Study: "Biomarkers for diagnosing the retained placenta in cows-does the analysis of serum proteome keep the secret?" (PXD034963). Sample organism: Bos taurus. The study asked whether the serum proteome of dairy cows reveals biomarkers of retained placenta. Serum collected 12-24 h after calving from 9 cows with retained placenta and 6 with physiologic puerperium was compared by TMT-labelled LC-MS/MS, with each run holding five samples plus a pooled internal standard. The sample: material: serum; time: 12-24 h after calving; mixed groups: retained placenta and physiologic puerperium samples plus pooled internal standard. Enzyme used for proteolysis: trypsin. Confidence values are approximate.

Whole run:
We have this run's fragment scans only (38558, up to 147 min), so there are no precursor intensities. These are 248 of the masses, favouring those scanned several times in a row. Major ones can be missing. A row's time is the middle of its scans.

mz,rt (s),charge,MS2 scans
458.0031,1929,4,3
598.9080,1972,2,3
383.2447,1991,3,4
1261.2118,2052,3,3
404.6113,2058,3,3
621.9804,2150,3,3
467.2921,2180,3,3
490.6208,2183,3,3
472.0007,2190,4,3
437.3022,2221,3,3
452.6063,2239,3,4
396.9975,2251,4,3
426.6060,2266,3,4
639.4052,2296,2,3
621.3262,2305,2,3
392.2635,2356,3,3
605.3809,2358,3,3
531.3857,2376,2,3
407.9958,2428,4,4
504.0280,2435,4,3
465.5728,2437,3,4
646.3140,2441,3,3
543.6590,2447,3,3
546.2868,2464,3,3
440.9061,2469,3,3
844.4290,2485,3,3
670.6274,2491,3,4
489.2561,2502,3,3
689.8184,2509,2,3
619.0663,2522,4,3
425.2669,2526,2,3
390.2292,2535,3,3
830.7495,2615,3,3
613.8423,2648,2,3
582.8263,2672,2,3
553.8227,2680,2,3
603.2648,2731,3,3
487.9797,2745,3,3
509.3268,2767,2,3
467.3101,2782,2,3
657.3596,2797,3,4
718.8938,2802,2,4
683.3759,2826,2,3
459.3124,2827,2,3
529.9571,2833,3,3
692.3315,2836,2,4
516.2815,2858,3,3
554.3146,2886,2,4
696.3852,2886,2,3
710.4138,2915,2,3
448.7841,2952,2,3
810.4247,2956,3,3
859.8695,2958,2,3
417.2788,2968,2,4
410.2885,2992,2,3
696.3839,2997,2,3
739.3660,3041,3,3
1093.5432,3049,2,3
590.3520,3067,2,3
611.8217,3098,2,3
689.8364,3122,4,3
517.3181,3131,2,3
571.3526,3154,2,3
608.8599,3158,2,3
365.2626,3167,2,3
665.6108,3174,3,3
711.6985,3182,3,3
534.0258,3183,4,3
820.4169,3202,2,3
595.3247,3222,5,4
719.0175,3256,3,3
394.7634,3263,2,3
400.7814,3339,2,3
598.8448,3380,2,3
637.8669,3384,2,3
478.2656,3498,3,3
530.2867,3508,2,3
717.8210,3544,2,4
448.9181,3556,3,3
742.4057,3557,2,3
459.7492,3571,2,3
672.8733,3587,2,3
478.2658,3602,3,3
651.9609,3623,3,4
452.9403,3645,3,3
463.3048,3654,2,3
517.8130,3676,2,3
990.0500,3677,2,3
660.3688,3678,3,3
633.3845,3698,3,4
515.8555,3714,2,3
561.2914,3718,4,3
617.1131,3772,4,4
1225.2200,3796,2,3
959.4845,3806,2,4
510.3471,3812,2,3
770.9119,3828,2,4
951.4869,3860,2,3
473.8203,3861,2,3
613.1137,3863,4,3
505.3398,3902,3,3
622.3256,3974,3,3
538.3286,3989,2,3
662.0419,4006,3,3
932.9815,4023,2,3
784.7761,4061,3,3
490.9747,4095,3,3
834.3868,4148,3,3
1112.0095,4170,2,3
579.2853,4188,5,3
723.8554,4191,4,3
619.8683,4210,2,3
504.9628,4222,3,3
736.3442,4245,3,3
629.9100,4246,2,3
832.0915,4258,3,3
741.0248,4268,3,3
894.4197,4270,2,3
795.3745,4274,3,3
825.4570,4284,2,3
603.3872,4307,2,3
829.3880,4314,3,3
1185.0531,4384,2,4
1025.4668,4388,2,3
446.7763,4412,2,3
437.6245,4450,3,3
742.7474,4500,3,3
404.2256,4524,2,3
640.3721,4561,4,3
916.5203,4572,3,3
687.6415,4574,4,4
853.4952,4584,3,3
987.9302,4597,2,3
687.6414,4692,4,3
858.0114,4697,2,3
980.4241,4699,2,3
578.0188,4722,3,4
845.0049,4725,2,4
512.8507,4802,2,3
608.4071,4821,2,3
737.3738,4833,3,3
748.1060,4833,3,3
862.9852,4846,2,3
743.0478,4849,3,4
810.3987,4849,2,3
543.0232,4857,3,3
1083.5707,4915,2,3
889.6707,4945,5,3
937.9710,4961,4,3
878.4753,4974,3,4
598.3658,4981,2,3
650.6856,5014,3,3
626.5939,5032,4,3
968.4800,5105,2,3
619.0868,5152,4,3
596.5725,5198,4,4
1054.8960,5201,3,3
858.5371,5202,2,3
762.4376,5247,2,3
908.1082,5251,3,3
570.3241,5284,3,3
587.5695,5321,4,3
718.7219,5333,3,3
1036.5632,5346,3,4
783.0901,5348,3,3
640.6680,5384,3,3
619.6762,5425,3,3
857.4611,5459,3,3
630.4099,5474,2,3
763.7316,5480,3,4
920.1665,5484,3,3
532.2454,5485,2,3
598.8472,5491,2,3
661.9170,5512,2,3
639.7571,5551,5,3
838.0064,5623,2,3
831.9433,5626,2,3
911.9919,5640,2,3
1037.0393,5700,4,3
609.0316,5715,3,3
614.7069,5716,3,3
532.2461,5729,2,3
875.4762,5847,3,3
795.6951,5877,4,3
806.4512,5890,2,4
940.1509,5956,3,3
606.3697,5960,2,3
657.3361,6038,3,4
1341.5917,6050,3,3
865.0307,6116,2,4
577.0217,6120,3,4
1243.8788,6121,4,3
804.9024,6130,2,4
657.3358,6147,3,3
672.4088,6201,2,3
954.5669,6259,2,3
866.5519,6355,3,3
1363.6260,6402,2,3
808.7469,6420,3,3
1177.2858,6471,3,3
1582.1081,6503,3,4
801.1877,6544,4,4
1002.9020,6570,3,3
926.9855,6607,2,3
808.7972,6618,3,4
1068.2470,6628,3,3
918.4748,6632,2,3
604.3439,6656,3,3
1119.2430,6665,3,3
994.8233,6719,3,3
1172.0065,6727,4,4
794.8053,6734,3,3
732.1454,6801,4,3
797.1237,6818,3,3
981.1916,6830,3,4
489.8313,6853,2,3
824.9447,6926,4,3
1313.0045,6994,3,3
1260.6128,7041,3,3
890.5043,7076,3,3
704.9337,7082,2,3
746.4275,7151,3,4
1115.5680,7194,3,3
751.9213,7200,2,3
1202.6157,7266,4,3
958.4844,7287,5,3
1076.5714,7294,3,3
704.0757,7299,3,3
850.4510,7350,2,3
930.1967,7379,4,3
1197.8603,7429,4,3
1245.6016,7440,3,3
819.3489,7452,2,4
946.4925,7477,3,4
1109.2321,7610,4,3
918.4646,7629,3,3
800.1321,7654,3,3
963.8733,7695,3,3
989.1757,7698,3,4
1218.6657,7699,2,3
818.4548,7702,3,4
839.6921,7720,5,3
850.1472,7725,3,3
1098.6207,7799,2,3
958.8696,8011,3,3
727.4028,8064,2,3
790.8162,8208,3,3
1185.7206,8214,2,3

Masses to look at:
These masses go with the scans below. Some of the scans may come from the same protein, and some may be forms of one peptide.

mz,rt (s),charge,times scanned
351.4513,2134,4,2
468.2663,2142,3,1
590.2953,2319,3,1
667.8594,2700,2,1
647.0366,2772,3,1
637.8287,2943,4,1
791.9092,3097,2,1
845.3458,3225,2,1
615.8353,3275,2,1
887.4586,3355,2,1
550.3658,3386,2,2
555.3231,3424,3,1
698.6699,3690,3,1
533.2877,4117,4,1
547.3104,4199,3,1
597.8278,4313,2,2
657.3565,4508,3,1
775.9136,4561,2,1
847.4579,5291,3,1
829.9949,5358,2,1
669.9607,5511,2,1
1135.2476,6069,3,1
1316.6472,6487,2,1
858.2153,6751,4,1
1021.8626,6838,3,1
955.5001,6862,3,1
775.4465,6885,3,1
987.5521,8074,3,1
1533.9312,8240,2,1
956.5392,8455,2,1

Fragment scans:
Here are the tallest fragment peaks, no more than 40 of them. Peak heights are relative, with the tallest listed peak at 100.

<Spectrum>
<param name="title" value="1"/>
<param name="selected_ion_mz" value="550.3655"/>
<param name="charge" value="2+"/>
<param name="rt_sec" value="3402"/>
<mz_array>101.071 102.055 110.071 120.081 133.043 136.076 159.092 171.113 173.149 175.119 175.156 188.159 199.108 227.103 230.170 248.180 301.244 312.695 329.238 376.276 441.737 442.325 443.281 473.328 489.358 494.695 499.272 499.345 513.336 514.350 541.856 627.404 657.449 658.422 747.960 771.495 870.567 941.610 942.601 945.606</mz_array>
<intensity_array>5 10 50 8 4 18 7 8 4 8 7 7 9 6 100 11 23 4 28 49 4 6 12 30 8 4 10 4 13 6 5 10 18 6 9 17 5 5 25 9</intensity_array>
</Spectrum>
Annotation: 376.276: y1 +K(+229.16); 489.358: y2 +L; 657.449: y4 +PA; 443.281: b3 +(+229.16)-AAA; 541.856: p-NH3++; 230.170: tag ion
Peptide candidates:
#1 (+229.16)-AAAPALK(+229.16): very likely, 85%

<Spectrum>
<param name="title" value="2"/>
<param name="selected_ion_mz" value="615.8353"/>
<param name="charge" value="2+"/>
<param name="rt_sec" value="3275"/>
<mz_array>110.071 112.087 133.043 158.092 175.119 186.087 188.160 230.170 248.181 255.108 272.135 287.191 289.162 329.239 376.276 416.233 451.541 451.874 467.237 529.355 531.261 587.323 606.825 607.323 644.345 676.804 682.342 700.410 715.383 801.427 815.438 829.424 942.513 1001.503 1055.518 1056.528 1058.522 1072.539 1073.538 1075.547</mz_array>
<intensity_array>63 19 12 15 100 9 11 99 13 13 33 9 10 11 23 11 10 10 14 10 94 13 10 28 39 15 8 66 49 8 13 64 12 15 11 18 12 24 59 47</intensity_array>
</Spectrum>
Annotation: 175.119: y1 +R; 289.162: y2 +N; 587.323: y5 +ANI; 700.410: y6 +L; 815.438: y7 +D; 287.191: b1 +(+229.16)-G; 416.233: b2 +E; 531.261: b3 +D; 644.345: b4 +L; 715.383: b5 +A; 829.424: b6 +N; 942.513: b7 +I; 158.092: y1-NH3; 272.135: y2-NH3; 801.427: a6; 606.825: p-H2O++; 607.323: p-NH3++; 186.087: AN internal; 112.087: immonium R-NH3; 230.170: tag ion
Peptide candidates:
#1 (+229.16)-GEDLANINR: near certain, 99%

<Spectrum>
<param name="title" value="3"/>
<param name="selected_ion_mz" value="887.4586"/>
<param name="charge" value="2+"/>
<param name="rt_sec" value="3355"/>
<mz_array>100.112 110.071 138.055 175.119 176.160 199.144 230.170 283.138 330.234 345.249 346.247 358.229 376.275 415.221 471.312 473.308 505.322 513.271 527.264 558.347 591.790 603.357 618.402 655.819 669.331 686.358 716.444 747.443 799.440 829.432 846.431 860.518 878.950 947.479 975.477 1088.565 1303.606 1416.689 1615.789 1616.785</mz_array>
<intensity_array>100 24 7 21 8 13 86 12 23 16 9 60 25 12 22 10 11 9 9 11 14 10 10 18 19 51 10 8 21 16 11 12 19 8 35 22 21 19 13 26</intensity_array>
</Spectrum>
Annotation: 175.119: y1 +R; 686.358: y6; 799.440: y7 +I; 1303.606: y11; 1416.689: y12 +I; 358.229: b1 +(+229.16)-Q; 471.312: b2 +I; 558.347: b3 +S; 846.431: b5 +C(+57.02)Q; 975.477: b6 +E; 1088.565: b7 +I; 669.331: y6-NH3; 330.234: a1; 947.479: a6; 878.950: p-NH3++; 283.138: PGQ internal; 230.170: tag ion
Peptide candidates:
#1 (+229.16)-QISC(+57.02)QEIPGQQTR: near certain, 99%

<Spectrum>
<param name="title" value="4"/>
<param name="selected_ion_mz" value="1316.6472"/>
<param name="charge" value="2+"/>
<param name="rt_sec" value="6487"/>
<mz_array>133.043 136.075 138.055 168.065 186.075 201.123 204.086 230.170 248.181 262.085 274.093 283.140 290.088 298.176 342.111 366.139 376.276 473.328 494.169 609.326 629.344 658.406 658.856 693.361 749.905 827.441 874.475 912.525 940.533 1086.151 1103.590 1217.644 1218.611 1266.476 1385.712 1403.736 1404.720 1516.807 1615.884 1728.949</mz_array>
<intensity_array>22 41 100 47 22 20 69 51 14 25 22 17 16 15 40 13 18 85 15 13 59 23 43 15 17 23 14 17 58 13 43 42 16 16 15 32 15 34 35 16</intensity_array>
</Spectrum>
Annotation: nothing assigned
Peptide candidates: none found

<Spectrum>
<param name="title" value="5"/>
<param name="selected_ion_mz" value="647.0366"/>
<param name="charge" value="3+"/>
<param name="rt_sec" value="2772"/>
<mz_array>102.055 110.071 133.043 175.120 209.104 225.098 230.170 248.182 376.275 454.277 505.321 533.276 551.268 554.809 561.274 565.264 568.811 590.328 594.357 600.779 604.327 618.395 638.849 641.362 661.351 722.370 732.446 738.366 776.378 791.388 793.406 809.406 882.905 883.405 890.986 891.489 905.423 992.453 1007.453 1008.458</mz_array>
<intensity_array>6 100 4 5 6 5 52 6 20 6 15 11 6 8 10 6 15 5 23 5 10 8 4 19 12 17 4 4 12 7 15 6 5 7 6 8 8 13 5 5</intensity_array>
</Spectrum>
Annotation: 376.275: y1 +K(+229.16); 505.321: y2 +E; 618.395: y3 +L; 732.446: y4 +N; 568.811: b6++; 604.327: b7++ +A; 661.351: b8++ +N; 641.362: p-NH3+++; 102.055: immonium E; 133.043: immonium C(cam); 230.170: tag ion
Peptide candidates:
#1 (+229.16)-K(+229.16)TSC(+57.02)SNANLEK(+229.16): near certain, 99%

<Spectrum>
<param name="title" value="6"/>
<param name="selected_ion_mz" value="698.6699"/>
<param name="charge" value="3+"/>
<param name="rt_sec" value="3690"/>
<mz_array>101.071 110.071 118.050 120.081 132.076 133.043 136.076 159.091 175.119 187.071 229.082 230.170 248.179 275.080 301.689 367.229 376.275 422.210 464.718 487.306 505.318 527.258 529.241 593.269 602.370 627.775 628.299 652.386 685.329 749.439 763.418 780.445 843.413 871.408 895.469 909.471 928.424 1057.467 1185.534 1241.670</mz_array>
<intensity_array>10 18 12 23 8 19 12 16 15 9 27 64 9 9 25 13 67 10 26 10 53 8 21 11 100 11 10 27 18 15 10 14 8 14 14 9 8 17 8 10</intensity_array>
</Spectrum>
Annotation: 376.275: y1 +K(+229.16); 505.318: y2 +E; 602.370: y3 +P; 301.689: y3++; 749.439: y4 +F; 909.471: y5 +C(+57.02); 367.229: b1 +(+229.16)-H; 527.258: b2 +C(+57.02); 685.329: b4 +TG; 871.408: b5 +W; 928.424: b6 +G; 464.718: b6++; 1057.467: b7 +E; 529.241: b7++; 1185.534: b8 +Q; 593.269: b8++; 487.306: y2-H2O; 843.413: a5; 187.071: GE internal; 101.071: immonium Q; 110.071: immonium H; 120.081: immonium F; 133.043: immonium C(cam); 159.091: immonium W; 230.170: tag ion
Peptide candidates:
#1 (+229.16)-HC(+57.02)TGWGEQC(+57.02)FPEK(+229.16): near certain, 99%

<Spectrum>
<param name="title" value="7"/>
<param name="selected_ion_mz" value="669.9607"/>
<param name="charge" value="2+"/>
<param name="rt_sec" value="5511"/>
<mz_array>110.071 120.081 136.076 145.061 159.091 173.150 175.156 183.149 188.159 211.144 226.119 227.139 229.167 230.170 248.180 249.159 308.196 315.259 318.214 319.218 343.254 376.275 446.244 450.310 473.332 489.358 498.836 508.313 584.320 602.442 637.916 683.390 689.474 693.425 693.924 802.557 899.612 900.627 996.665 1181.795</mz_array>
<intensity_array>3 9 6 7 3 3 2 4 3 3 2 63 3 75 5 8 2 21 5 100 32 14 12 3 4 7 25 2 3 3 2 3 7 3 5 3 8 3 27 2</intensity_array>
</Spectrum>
Annotation: 376.275: y1 +K(+229.16); 489.358: y2 +L; 602.442: y3 +L; 689.474: y4 +S; 802.557: y5 +L; 899.612: y6 +P; 450.310: y6++; 996.665: y7 +P; 498.836: y7++; 343.254: b1 +(+229.16)-L; 315.259: a1; 308.196: PPL internal; 508.313: PPLSL internal; 230.170: tag ion
Peptide candidates:
#1 (+229.16)-LPPLSLLK(+229.16): near certain, 99%

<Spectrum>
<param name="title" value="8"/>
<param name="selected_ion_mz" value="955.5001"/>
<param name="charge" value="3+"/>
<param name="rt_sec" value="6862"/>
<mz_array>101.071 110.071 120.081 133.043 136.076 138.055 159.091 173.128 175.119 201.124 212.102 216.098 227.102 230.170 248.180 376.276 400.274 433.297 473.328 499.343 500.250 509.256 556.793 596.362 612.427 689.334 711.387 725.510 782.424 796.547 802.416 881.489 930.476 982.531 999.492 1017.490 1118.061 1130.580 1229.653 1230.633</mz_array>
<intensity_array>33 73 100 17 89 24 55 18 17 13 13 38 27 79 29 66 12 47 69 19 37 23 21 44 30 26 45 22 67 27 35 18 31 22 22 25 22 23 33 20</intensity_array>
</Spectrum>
Annotation: 376.276: y1 +K(+229.16); 433.297: y2 +G; 596.362: y3 +Y; 711.387: y4 +D; 782.424: y5 +A; 881.489: y6 +V; 982.531: y7 +T; 689.334: b4; 802.416: b5 +L; 930.476: b6 +Q; 1017.490: b7 +S; 1130.580: b8 +L; 1229.653: b9 +V; 999.492: b7-H2O; 173.128: SL-CO internal; 201.124: SL internal; 216.098: QS internal; 101.071: immonium Q; 120.081: immonium F; 136.076: immonium Y; 230.170: tag ion
Peptide candidates:
#1 (+229.16)-EESNLQSLVSQYFQTVADYGK(+229.16): near certain, 99%

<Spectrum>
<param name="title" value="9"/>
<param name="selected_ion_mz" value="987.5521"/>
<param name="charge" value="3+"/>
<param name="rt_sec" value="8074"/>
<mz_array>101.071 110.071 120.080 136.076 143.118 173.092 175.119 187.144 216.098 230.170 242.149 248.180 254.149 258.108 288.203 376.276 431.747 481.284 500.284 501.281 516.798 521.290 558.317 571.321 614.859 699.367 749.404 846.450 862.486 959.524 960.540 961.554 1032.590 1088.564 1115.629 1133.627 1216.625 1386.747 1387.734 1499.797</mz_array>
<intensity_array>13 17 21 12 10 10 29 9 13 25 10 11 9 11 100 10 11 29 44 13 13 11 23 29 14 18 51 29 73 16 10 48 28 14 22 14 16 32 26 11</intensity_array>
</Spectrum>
Annotation: 175.119: y1 +R; 288.203: y2 +L; 500.284: y4 +PD; 571.321: y5 +A; 699.367: y6 +Q; 846.450: y7 +F; 959.524: y8 +L; 1088.564: y9 +E; 1216.625: y10 +Q; 1386.747: y12 +GL; 1499.797: y13 +L; 521.290: b2 +(+229.16)-YQ; 749.404: b4 +LD; 862.486: b5 +L; 961.554: b6 +V; 1032.590: b7 +A; 1133.627: b8 +T; 1115.629: b8-H2O; 173.092: AT internal; 216.098: SQ internal; 242.149: QL internal; 258.108: QE internal; 101.071: immonium Q; 120.080: immonium F; 136.076: immonium Y; 230.170: tag ion
Peptide candidates:
#1 (+229.16)-YQLDLVATLSQLGLQELFQAPDLR: near certain, 99%

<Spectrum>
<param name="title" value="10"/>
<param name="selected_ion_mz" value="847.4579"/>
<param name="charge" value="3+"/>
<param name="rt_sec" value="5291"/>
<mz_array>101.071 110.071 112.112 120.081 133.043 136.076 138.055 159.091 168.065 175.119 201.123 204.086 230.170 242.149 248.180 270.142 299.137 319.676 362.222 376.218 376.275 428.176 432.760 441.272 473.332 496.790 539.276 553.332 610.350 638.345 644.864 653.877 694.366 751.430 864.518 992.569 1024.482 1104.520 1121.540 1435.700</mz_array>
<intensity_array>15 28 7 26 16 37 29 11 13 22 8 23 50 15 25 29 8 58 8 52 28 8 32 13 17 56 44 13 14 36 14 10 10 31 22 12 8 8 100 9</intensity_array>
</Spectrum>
Annotation: 175.119: y1 +R; 694.366: y5; 1024.482: y8 +SNE; 1121.540: y9 +P; 1435.700: y12 +NSI; 539.276: b3 +(+229.16)-DGH; 270.142: b3++; 638.345: b4 +V; 319.676: b4++; 751.430: b5 +I; 376.218: b5++; 864.518: b6 +L; 432.760: b6++; 992.569: b7 +Q; 496.790: b7++; 553.332: b8++ +L; 610.350: b9++ +N; 1104.520: y9-NH3; 644.864: b10-H2O++; 201.123: SI internal; 242.149: LQ internal; 299.137: PSN internal; 428.176: PSNE internal; 101.071: immonium Q; 110.071: immonium H; 120.081: immonium F; 133.043: immonium C(cam); 230.170: tag ion
Peptide candidates:
#1 (+229.16)-DGHVILQLNSIPSNEFLC(+57.02)VR: near certain, 99%

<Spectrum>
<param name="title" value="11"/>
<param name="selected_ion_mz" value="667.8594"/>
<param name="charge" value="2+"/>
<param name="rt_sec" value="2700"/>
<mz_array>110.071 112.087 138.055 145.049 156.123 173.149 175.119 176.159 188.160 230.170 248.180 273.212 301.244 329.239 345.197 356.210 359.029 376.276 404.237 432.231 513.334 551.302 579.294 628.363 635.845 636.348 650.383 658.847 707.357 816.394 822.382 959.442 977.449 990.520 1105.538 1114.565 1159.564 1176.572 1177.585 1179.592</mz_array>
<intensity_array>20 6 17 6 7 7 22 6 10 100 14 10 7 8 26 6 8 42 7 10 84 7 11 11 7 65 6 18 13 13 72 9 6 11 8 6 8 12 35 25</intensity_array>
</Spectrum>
Annotation: 376.276: y1 +K(+229.16); 513.334: y2 +H; 628.363: y3 +D; 990.520: y6 +SFQ; 345.197: b1 +(+229.16)-D; 432.231: b2 +S; 579.294: b3 +F; 707.357: b4 +Q; 822.382: b5 +D; 959.442: b6 +H; 404.237: a2; 551.302: a3; 658.847: p-H2O++; 110.071: immonium H; 230.170: tag ion
Peptide candidates:
#1 (+229.16)-DSFQDHK(+229.16): near certain, 99%

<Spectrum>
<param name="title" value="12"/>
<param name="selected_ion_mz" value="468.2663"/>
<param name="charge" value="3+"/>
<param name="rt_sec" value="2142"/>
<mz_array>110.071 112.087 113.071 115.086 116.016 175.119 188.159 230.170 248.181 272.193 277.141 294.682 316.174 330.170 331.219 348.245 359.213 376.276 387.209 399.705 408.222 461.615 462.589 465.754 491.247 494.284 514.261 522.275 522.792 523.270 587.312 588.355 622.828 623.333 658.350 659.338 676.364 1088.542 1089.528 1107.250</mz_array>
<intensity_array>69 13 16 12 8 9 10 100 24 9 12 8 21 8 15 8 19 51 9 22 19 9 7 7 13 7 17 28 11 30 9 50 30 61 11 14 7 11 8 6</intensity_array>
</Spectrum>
Annotation: 376.276: y1 +K(+229.16); 588.355: y3 +PD; 294.682: y3++; 522.792: y6++ +YHR; 359.213: b1 +(+229.16)-E; 522.275: b2 +Y; 659.338: b3 +H; 330.170: b3++; 408.222: b4++ +R; 514.261: b6++ +PD; 399.705: b4-NH3++; 331.219: a1; 494.284: a2; 462.589: p-NH3+++; 110.071: immonium H; 112.087: immonium R-NH3; 230.170: tag ion
Peptide candidates:
#1 (+229.16)-EYHRPDK(+229.16): very likely, 90%

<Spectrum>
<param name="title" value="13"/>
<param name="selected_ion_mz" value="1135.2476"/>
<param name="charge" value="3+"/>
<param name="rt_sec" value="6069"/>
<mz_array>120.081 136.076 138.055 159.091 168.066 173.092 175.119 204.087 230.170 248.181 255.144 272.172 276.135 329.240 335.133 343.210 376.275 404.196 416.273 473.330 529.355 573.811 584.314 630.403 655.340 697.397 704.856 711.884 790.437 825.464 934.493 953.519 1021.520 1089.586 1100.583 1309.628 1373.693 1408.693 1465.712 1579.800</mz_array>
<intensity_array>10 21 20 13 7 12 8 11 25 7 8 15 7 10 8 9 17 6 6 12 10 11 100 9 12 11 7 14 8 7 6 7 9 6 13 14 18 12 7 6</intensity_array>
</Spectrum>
Annotation: 376.275: y1 +K(+229.16); 1373.693: y24++; 953.519: b7; 1100.583: b8 +F; 711.884: y10-NH3++; 120.081: immonium F; 230.170: tag ion
Peptide candidates:
#1 (+229.16)-GRTNHSAFLFGFGDGGGGPTQTMVDRLK(+229.16) with a sodium ion in place of a proton (+21.982 Da) (unlocalised): toss-up, 40%
#2 (+229.16)-NNRTWVAELVFANC(+57.02)PLNGTSTREQGPSR: long shot, 10%
Different peptides fit this precursor.

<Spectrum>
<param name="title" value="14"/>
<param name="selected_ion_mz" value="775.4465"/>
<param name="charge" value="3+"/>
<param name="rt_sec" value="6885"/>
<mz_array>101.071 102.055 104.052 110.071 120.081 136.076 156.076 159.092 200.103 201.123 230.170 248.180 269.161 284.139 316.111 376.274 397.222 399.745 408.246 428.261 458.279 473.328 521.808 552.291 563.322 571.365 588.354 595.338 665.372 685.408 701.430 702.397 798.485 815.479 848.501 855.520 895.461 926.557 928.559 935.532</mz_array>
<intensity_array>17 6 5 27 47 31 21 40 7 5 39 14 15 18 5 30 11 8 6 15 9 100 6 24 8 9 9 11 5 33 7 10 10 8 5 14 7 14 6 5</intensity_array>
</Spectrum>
Annotation: 376.274: y1 +K(+229.16); 473.328: y2 +P; 588.354: y3 +D; 701.430: y4 +I; 848.501: y5 +F; 935.532: y6 +S; 702.397: b5; 815.479: b6 +L; 408.246: b6++; 928.559: b7 +L; 521.808: b8++ +N; 595.338: b9++ +F; 120.081: immonium F; 230.170: tag ion
Peptide candidates:
#1 K(+229.16)AGTDLLNFLSSFIDPK(+229.16): toss-up, 55%
#2 (+229.16)-KAGTDLLNFLSSFIDPK(+229.16): toss-up, 40%
The doubt is over which residue is modified.

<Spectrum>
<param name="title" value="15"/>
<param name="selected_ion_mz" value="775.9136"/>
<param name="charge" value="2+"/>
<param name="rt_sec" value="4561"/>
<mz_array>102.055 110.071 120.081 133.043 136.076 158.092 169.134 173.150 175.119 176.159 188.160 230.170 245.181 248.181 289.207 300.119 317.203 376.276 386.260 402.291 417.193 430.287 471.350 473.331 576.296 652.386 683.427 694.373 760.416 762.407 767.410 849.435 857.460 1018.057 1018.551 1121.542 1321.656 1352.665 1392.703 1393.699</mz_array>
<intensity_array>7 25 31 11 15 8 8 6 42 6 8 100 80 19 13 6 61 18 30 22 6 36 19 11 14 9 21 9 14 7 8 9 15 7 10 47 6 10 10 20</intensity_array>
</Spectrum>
Relative to scan 10, this peptide measures about 989.54 Da lighter. Recurring here: scan 10's y1, y5 and y9.
Annotation: 175.119: y1 +R; 694.373: y5; 1121.542: y9; 317.203: b1 +(+229.16)-S; 430.287: b2 +I; 857.460: b6; 158.092: y1-NH3; 417.193: y3-NH3; 289.207: a1; 402.291: a2; 102.055: immonium E; 120.081: immonium F; 133.043: immonium C(cam); 230.170: tag ion
Peptide candidates:
#1 (+229.16)-SIPSNEFLC(+57.02)VR: likely, 70%

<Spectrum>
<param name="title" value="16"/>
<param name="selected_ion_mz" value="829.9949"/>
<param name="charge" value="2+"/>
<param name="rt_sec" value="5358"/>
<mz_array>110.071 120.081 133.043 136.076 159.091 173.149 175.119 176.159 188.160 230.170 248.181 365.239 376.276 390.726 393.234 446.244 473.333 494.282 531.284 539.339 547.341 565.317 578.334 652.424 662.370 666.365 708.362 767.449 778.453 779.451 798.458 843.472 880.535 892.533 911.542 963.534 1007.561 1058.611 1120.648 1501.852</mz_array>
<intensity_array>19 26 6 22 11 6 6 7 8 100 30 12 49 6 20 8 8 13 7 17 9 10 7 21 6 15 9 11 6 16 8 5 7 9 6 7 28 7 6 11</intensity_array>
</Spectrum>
Annotation: 376.276: y1 +K(+229.16); 539.339: y2 +Y; 652.424: y3 +I; 767.449: y4 +D; 880.535: y5 +L; 393.234: b1 +(+229.16)-Y; 494.282: b2 +T; 565.317: b3 +A; 666.365: b4 +T; 779.451: b5 +L; 892.533: b6 +L; 1007.561: b7 +D; 1120.648: b8 +I; 365.239: a1; 136.076: immonium Y; 230.170: tag ion
Peptide candidates:
#1 (+229.16)-YTATLLDIYK(+229.16): near certain, 99%

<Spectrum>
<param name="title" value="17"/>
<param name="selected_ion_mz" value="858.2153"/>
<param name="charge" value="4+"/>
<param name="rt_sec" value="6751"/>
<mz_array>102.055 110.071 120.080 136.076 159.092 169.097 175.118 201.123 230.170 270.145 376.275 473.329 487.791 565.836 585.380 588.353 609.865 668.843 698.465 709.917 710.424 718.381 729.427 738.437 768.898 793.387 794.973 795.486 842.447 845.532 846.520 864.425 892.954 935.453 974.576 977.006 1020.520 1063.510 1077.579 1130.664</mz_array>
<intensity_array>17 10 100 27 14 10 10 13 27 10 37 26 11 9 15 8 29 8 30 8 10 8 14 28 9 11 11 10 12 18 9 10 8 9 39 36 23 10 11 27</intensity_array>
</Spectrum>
Annotation: 376.275: y1 +K(+229.16); 588.353: y3 +PD; 668.843: y8++; 718.381: y9++ +V; 768.898: y10++ +T; 842.447: y11++ +F; 892.954: y12++ +T; 977.006: y14++ +PA; 1020.520: y15++ +S; 585.380: b3 +(+229.16)-IIE; 698.465: b4 +L; 845.532: b5 +F; 974.576: b6 +E; 1130.664: b8 +VG; 169.097: PA internal; 201.123: LS internal; 270.145: PAT internal; 102.055: immonium E; 110.071: immonium H; 120.080: immonium F; 136.076: immonium Y; 230.170: tag ion
Peptide candidates:
#1 (+229.16)-IIELFEVGFLSPATFTVYEYHRPDK(+229.16): near certain, 99%

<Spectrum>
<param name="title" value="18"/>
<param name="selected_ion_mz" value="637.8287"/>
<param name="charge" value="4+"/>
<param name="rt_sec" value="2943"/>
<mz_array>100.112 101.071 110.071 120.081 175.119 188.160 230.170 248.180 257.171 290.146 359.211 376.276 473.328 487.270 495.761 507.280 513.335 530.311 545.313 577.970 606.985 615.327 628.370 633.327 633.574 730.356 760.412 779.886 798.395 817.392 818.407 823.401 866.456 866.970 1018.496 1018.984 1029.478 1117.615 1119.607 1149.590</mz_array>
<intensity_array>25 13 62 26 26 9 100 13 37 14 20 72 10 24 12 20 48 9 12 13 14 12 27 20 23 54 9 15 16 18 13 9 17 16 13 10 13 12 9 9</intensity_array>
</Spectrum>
Compared with scan 11, this peptide measures about 1213.58 Da heavier. Shared peaks include scan 11's y1, y2 and y3.
Annotation: 376.276: y1 +K(+229.16); 513.335: y2 +H; 257.171: y2++; 628.370: y3 +D; 495.761: y6++ +SFQ; 760.412: y9++ +GK(+229.16)D; 507.280: y9+++; 866.456: y11++ +PD; 577.970: y11+++; 606.985: y12+++ +S; 359.211: b1 +(+229.16)-E; 487.270: b2 +Q; 615.327: b3 +Q; 730.356: b4 +D; 817.392: b5 +S; 1029.478: b7 +PD; 779.886: b10++ +GK(+229.16)D; 823.401: b11++ +S; 1018.496: b14++ +FQD; 633.327: p-H2O++++; 633.574: p-NH3++++; 530.311: DGK(+229.16) internal; 101.071: immonium Q; 110.071: immonium H; 120.081: immonium F; 230.170: tag ion
Peptide candidates:
#1 (+229.16)-EQQDSPDGK(+229.16)DSFQDHK(+229.16): near certain, 99%

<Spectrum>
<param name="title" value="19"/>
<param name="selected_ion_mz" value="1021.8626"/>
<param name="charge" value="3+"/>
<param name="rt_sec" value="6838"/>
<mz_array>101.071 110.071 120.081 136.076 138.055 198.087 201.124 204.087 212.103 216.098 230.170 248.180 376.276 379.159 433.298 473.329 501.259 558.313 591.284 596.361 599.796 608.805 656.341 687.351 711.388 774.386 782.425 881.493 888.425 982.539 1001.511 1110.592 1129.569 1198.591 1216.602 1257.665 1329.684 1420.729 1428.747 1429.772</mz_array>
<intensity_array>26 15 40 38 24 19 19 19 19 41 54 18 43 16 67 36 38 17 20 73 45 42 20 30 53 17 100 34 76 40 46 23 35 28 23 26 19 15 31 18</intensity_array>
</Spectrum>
Relative to scan 8, this peptide measures about 199.09 Da heavier. Shared peaks include scan 8's y1, y2, y3, y4, y5, y6 and y7. Shifted by that mass: that scan's b4 to 888.425 (b6 here), b5 to 1001.511 (b7 here), b6 to 1129.569 (b8 here), b7 to 1216.602 (b9 here), b8 to 1329.684 (b10 here).
Annotation: 376.276: y1 +K(+229.16); 433.298: y2 +G; 596.361: y3 +Y; 711.388: y4 +D; 782.425: y5 +A; 881.493: y6 +V; 982.539: y7 +T; 1110.592: y8 +Q; 1257.665: y9 +F; 1420.729: y10 +Y; 558.313: b3 +(+229.16)-QAE; 687.351: b4 +E; 774.386: b5 +S; 888.425: b6 +N; 1001.511: b7 +L; 1129.569: b8 +Q; 1216.602: b9 +S; 1329.684: b10 +L; 1428.747: b11 +V; 1198.591: b9-H2O; 198.087: QS-H2O internal; 201.124: SL internal; 216.098: QS internal; 379.159: SQY internal; 101.071: immonium Q; 120.081: immonium F; 136.076: immonium Y; 230.170: tag ion
Peptide candidates:
#1 (+229.16)-QAEESNLQSLVSQYFQTVADYGK(+229.16): near certain, 99%

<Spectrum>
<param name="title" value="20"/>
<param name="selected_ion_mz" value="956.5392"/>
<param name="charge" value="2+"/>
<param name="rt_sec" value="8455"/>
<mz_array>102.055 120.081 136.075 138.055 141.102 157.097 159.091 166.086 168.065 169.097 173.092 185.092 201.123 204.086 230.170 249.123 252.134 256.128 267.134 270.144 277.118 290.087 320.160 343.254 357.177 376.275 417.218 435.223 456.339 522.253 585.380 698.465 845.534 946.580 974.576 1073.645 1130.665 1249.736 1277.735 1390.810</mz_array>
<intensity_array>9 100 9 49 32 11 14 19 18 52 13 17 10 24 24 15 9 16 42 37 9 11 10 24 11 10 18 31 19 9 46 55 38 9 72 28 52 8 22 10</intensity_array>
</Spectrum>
Relative to scan 17, the neutral mass is about 1517.77 Da lighter. Shared peaks include that scan's b3, b4, b5, b6 and b8.
Annotation: 166.086: y1 +F; 267.134: y2 +T; 435.223: y4 +PA; 522.253: y5 +S; 343.254: b1 +(+229.16)-I; 456.339: b2 +I; 585.380: b3 +E; 698.465: b4 +L; 845.534: b5 +F; 974.576: b6 +E; 1073.645: b7 +V; 1130.665: b8 +G; 1277.735: b9 +F; 1390.810: b10 +L; 249.123: y2-H2O; 320.160: y3-H2O; 946.580: a6; 1249.736: a9; 141.102: PA-CO internal; 157.097: VG internal; 169.097: PA internal; 173.092: AT internal; 185.092: SP internal; 201.123: LS internal; 252.134: PAT-H2O internal; 256.128: SPA internal; 270.144: PAT internal; 277.118: FE internal; 357.177: SPAT internal; 102.055: immonium E; 120.081: immonium F; 230.170: tag ion
Peptide candidates:
#1 (+229.16)-IIELFEVGFLSPATF: near certain, 99%

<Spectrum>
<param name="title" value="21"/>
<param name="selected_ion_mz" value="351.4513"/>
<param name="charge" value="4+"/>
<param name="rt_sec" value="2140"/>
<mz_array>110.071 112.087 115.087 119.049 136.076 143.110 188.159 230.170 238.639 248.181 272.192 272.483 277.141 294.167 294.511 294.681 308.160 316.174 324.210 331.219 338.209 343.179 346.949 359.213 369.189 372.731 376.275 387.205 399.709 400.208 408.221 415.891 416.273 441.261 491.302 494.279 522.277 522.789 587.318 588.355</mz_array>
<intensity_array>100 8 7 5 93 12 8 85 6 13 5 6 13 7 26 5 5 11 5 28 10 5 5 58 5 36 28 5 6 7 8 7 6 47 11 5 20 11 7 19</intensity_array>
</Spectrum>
The same neutral mass as scan 12, at another charge and at about the same time. Shared peaks include that scan's b1, b2, b4++, y1, y3, y3++ and y6++.
Annotation: 376.275: y1 +K(+229.16); 491.302: y2 +D; 588.355: y3 +P; 294.681: y3++; 372.731: y4++ +R; 441.261: y5++ +H; 294.511: y5+++; 522.789: y6++ +Y; 359.213: b1 +(+229.16)-E; 522.277: b2 +Y; 408.221: b4++ +HR; 272.483: b4+++; 343.179: b6+++ +PD; 399.709: b4-NH3++; 331.219: a1; 494.279: a2; 346.949: p-H2O++++; 294.167: HR internal; 369.189: RPD internal; 110.071: immonium H; 112.087: immonium R-NH3; 136.076: immonium Y; 230.170: tag ion
Peptide candidates:
#1 (+229.16)-EYHRPDK(+229.16): near certain, 99%

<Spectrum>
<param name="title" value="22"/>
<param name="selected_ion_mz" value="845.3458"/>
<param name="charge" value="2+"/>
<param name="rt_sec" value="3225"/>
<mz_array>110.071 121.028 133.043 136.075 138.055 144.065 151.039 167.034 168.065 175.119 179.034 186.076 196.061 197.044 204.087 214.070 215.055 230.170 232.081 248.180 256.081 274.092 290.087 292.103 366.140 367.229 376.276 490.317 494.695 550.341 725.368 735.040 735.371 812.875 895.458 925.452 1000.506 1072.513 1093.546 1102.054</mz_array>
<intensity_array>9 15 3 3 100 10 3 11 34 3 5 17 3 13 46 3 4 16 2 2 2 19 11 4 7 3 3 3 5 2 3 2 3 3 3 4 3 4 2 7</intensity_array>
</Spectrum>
Annotation: nothing assigned
Peptide candidates: unknown

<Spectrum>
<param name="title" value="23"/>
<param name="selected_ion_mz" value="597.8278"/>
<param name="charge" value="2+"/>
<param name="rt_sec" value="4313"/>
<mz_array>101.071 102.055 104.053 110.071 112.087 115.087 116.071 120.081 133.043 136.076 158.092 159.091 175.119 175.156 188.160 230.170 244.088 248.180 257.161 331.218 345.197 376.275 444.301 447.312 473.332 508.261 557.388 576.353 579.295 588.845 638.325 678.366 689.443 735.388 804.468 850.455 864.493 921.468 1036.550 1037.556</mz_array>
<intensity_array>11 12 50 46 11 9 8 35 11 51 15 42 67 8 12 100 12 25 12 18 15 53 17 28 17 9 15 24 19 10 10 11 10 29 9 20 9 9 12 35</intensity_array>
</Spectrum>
Annotation: 175.119: y1 +R; 850.455: y7; 345.197: b1 +(+229.16)-D; 508.261: b2 +Y; 579.295: b3 +A; 678.366: b4 +V; 735.388: b5 +G; 921.468: b6 +W; 158.092: y1-NH3; 257.161: y2-NH3; 112.087: immonium R-NH3; 136.076: immonium Y; 159.091: immonium W; 230.170: tag ion
Peptide candidates:
#1 (+229.16)-DYAVGWVR: near certain, 99%

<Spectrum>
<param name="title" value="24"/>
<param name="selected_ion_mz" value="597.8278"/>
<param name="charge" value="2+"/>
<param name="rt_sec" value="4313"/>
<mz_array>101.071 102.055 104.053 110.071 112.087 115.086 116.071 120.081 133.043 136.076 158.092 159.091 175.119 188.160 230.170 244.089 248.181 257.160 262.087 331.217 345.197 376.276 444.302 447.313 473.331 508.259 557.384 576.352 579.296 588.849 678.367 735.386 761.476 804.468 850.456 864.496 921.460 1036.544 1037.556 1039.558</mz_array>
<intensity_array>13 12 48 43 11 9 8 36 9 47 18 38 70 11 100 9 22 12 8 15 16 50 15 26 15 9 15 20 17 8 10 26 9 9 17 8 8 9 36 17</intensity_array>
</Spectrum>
The same precursor as scan 23 and at about the same time. The peaks in common include scan 23's b1, b2, b3, b4, b5, b6, y1 and y7.
Annotation: 175.119: y1 +R; 850.456: y7; 345.197: b1 +(+229.16)-D; 508.259: b2 +Y; 579.296: b3 +A; 678.367: b4 +V; 735.386: b5 +G; 921.460: b6 +W; 158.092: y1-NH3; 257.160: y2-NH3; 112.087: immonium R-NH3; 136.076: immonium Y; 159.091: immonium W; 230.170: tag ion
Peptide candidates:
#1 (+229.16)-DYAVGWVR: near certain, 99%

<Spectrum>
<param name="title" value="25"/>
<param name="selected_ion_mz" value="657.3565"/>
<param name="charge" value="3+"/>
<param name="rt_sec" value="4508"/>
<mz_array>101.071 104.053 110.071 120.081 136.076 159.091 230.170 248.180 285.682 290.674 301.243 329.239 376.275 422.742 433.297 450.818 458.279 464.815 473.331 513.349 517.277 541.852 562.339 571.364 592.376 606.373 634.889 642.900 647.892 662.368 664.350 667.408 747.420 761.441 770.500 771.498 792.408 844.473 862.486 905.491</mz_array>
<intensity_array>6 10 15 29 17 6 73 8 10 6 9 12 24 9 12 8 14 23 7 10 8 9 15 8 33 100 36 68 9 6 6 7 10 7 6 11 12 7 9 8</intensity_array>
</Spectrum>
Annotation: 376.275: y1 +K(+229.16); 562.339: y3 +GE; 747.420: y5 +GQ; 662.368: b4; 761.441: b5 +V; 862.486: b6 +T; 844.473: b6-H2O; 101.071: immonium Q; 104.053: immonium M; 120.081: immonium F; 230.170: tag ion
Peptide candidates:
#1 (+229.16)-FSPTVTMVEGQGEK(+229.16) picked at isotope +2: very likely, 85%
Probably mixed in: (+229.16)-SAEFQLFYSPHGK(+229.16), charge 3, m/z 657.02; its peaks: 433.297: y2; 664.350: b4; 667.408: y4; 792.408: b5; 905.491: b6

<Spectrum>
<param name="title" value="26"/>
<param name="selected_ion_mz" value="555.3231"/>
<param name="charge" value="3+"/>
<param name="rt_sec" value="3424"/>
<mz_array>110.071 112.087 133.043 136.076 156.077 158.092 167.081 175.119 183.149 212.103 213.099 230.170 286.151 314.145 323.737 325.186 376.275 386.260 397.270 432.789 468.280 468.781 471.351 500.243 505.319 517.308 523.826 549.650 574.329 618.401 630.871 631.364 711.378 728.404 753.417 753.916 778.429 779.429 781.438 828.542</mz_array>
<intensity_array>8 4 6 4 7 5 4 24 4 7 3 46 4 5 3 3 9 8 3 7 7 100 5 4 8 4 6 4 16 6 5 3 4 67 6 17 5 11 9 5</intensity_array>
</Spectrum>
Annotation: 175.119: y1 +R; 517.308: y4 +LTQ; 728.404: y6 +PN; 468.781: b4++; 574.329: b6++ +PN; 630.871: b7++ +L; 158.092: y1-NH3; 286.151: y2-NH3; 711.378: y6-NH3; 549.650: p-NH3+++; 212.103: PN internal; 325.186: PNL internal; 112.087: immonium R-NH3; 230.170: tag ion
Peptide candidates:
#1 (+229.16)-SK(+229.16)FDPNLTQR: near certain, 99%

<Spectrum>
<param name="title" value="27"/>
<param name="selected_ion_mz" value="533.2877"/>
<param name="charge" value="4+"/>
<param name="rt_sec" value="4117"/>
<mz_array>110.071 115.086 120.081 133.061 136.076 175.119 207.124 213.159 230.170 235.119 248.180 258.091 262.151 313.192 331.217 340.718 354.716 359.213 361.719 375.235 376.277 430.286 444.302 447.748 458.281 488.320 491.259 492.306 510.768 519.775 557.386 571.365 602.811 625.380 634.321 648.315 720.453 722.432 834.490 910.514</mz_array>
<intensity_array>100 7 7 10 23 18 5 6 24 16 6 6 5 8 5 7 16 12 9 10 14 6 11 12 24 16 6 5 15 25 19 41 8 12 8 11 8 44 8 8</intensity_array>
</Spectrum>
Annotation: 175.119: y1 +R; 262.151: y2 +S; 375.235: y3 +L; 488.320: y4 +L; 625.380: y5 +H; 313.192: y5++; 722.432: y6 +P; 361.719: y6++; 359.213: b1 +(+229.16)-E; 458.281: b2 +V; 571.365: b3 +L; 354.716: b4++ +H; 447.748: b6++ +AD; 491.259: b7++ +S; 519.775: b8++ +G; 648.315: b10++ +PC(+57.02); 510.768: b8-H2O++; 331.217: a1; 430.286: a2; 207.124: PH-CO internal; 213.159: VL internal; 235.119: PH internal; 258.091: PC(+57.02) internal; 110.071: immonium H; 230.170: tag ion
Peptide candidates:
#1 (+229.16)-EVLHADSGPC(+57.02)LPHLLSR: near certain, 99%

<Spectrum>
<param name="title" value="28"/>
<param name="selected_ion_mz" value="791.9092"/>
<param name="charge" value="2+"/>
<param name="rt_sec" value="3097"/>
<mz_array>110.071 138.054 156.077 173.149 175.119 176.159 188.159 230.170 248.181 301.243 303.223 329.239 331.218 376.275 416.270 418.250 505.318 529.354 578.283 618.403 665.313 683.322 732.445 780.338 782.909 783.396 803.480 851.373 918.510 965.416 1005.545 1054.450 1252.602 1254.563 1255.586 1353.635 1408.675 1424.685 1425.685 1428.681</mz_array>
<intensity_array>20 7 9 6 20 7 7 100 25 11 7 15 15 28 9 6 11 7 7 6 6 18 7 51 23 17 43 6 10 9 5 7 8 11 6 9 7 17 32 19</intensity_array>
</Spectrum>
Relative to scan 5, the neutral mass is about 356.28 Da lighter. Recurring here: that scan's y1, y2, y3 and y4.
Annotation: 376.275: y1 +K(+229.16); 505.318: y2 +E; 618.403: y3 +L; 732.445: y4 +N; 803.480: y5 +A; 918.510: y6 +N(+0.98); 1005.545: y7 +S; 1252.602: y9 +SC(+57.02); 331.218: b1 +(+229.16)-T; 418.250: b2 +S; 578.283: b3 +C(+57.02); 665.313: b4 +S; 780.338: b5 +N(+0.98); 851.373: b6 +A; 965.416: b7 +N; 303.223: a1; 782.909: p-H2O++; 783.396: p-NH3++; 230.170: tag ion
Peptide candidates:
#1 (+229.16)-TSC(+57.02)SN(+0.98)ANLEK(+229.16): near certain, 99%

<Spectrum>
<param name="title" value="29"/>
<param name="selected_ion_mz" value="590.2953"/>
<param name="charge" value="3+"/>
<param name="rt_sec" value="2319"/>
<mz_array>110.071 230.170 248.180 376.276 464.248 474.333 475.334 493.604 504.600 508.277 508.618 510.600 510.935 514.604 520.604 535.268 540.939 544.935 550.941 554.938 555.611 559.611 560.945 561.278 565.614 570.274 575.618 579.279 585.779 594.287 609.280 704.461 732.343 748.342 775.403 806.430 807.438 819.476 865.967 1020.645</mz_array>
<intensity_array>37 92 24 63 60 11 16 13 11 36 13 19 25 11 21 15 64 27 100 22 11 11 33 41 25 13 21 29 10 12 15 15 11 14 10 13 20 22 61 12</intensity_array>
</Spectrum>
Annotation: nothing assigned
Peptide candidates: unidentified

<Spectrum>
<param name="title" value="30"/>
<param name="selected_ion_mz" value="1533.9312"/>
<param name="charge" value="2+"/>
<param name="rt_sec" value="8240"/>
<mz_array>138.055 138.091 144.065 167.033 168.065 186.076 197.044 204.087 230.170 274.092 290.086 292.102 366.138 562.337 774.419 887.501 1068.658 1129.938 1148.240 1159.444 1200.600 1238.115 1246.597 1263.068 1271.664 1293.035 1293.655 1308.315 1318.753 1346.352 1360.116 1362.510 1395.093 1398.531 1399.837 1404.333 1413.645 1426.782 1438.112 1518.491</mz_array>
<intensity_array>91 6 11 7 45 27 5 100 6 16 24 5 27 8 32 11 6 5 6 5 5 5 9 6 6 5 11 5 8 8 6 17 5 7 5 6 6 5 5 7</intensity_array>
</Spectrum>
Annotation: nothing assigned
Peptide candidates: unassigned

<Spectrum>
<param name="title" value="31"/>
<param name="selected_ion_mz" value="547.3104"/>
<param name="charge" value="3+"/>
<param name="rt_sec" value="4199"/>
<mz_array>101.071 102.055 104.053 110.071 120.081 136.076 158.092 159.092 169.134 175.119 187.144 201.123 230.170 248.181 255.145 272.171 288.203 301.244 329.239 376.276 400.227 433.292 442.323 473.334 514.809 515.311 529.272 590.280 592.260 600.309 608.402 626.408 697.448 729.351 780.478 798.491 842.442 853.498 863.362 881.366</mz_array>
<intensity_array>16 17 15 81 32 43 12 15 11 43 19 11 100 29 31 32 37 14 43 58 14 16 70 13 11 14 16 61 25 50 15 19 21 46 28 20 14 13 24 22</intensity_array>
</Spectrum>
Annotation: 175.119: y1 +R; 272.171: y2 +P; 400.227: y3 +Q; 529.272: y4 +E; 600.309: y5 +A; 729.351: y6 +E; 842.442: y7 +L; 329.239: b1 +(+229.16)-V; 442.323: b2 +L; 626.408: b4 +PS; 697.448: b5 +A; 798.491: b6 +T; 158.092: y1-NH3; 255.145: y2-NH3; 608.402: b4-H2O; 780.478: b6-H2O; 301.244: a1; 101.071: immonium Q; 102.055: immonium E; 230.170: tag ion
Peptide candidates:
#1 (+229.16)-VLPSATLEAEQPR: near certain, 99%

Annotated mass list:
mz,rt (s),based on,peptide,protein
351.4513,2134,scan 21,(+229.16)-EYHRPDK(+229.16),Complement C5 (F1MY85)
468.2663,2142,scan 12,(+229.16)-EYHRPDK(+229.16),Complement C5 (F1MY85)
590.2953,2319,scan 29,unknown,-
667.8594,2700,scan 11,(+229.16)-DSFQDHK(+229.16),SERPINF2
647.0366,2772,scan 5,(+229.16)-K(+229.16)TSC(+57.02)SNANLEK(+229.16),Complement C5 (F1MY85)
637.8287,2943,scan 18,(+229.16)-EQQDSPDGK(+229.16)DSFQDHK(+229.16),SERPINF2
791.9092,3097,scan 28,(+229.16)-TSC(+57.02)SN(+0.98)ANLEK(+229.16),Complement C5 (F1MY85)
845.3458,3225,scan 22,unknown,-
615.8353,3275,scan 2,(+229.16)-GEDLANINR,SERPINF2
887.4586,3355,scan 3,(+229.16)-QISC(+57.02)QEIPGQQTR,CFP
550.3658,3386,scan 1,(+229.16)-AAAPALK(+229.16),MAN2C1
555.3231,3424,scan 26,(+229.16)-SK(+229.16)FDPNLTQR,SERPINF2
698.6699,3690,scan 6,(+229.16)-HC(+57.02)TGWGEQC(+57.02)FPEK(+229.16),CFP
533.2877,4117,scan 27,(+229.16)-EVLHADSGPC(+57.02)LPHLLSR,SERPINF2
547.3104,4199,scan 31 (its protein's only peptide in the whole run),(+229.16)-VLPSATLEAEQPR,SOD3 (rests on one peptide)
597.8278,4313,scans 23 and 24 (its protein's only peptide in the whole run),(+229.16)-DYAVGWVR,Ig heavy chain variable region (A0A6B9SDQ4) (rests on one peptide)
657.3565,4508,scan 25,(+229.16)-FSPTVTMVEGQGEK(+229.16) picked at isotope +2,CFP
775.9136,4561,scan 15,(+229.16)-SIPSNEFLC(+57.02)VR (uncertain),"Complement C5 (F1MY85), if the peptide is right"
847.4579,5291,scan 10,(+229.16)-DGHVILQLNSIPSNEFLC(+57.02)VR,Complement C5 (F1MY85)
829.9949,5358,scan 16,(+229.16)-YTATLLDIYK(+229.16),Complement C5 (F1MY85)
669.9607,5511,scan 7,(+229.16)-LPPLSLLK(+229.16),SERPINF2
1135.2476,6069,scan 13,(+229.16)-GRTNHSAFLFGFGDGGGGPTQTMVDRLK(+229.16) with a sodium ion in place of a proton (+21.982 Da) (unlocalised) (only a guess),"MAN2C1, if the peptide is right"
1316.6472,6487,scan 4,unknown,-
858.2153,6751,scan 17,(+229.16)-IIELFEVGFLSPATFTVYEYHRPDK(+229.16),Complement C5 (F1MY85)
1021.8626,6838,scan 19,(+229.16)-QAEESNLQSLVSQYFQTVADYGK(+229.16),APOA2
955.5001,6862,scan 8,(+229.16)-EESNLQSLVSQYFQTVADYGK(+229.16),APOA2
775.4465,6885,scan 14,K(+229.16)AGTDLLNFLSSFIDPK(+229.16) (site uncertain),APOA2
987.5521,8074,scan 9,(+229.16)-YQLDLVATLSQLGLQELFQAPDLR,SERPINF2
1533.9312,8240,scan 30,unknown,-
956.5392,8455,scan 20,(+229.16)-IIELFEVGFLSPATF,Complement C5 (F1MY85)

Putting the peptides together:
- Scans 2, 7, 9, 11, 18, 26 and 27: 7 peptides of Alpha-2-antiplasmin (SERPINF2, P28800). These scans cover residues 45-52, 135-151, 199-207, 244-253, 344-367 and 447-462 of its 492 residues.
- Scans 3, 6 and 25: 3 peptides of Complement factor properdin (CFP, Q17QC8). These scans cover residues 102-114, 334-346 and 414-427 of its 464 residues.
- Scans 5, 10, 12, 16, 17, 20, 21 and 28: 7 peptides of Complement C5 (C5, F1MY85). These scans cover residues 1455-1474, 1477-1501, 1575-1584 and 1601-1611 of its 1677 residues. Scan 15 may belong here too.
- Scans 8, 14 and 19: 3 peptides of Apolipoprotein A-II (APOA2, P81644). These scans cover residues 24-46 and 78-94 of its 100 residues.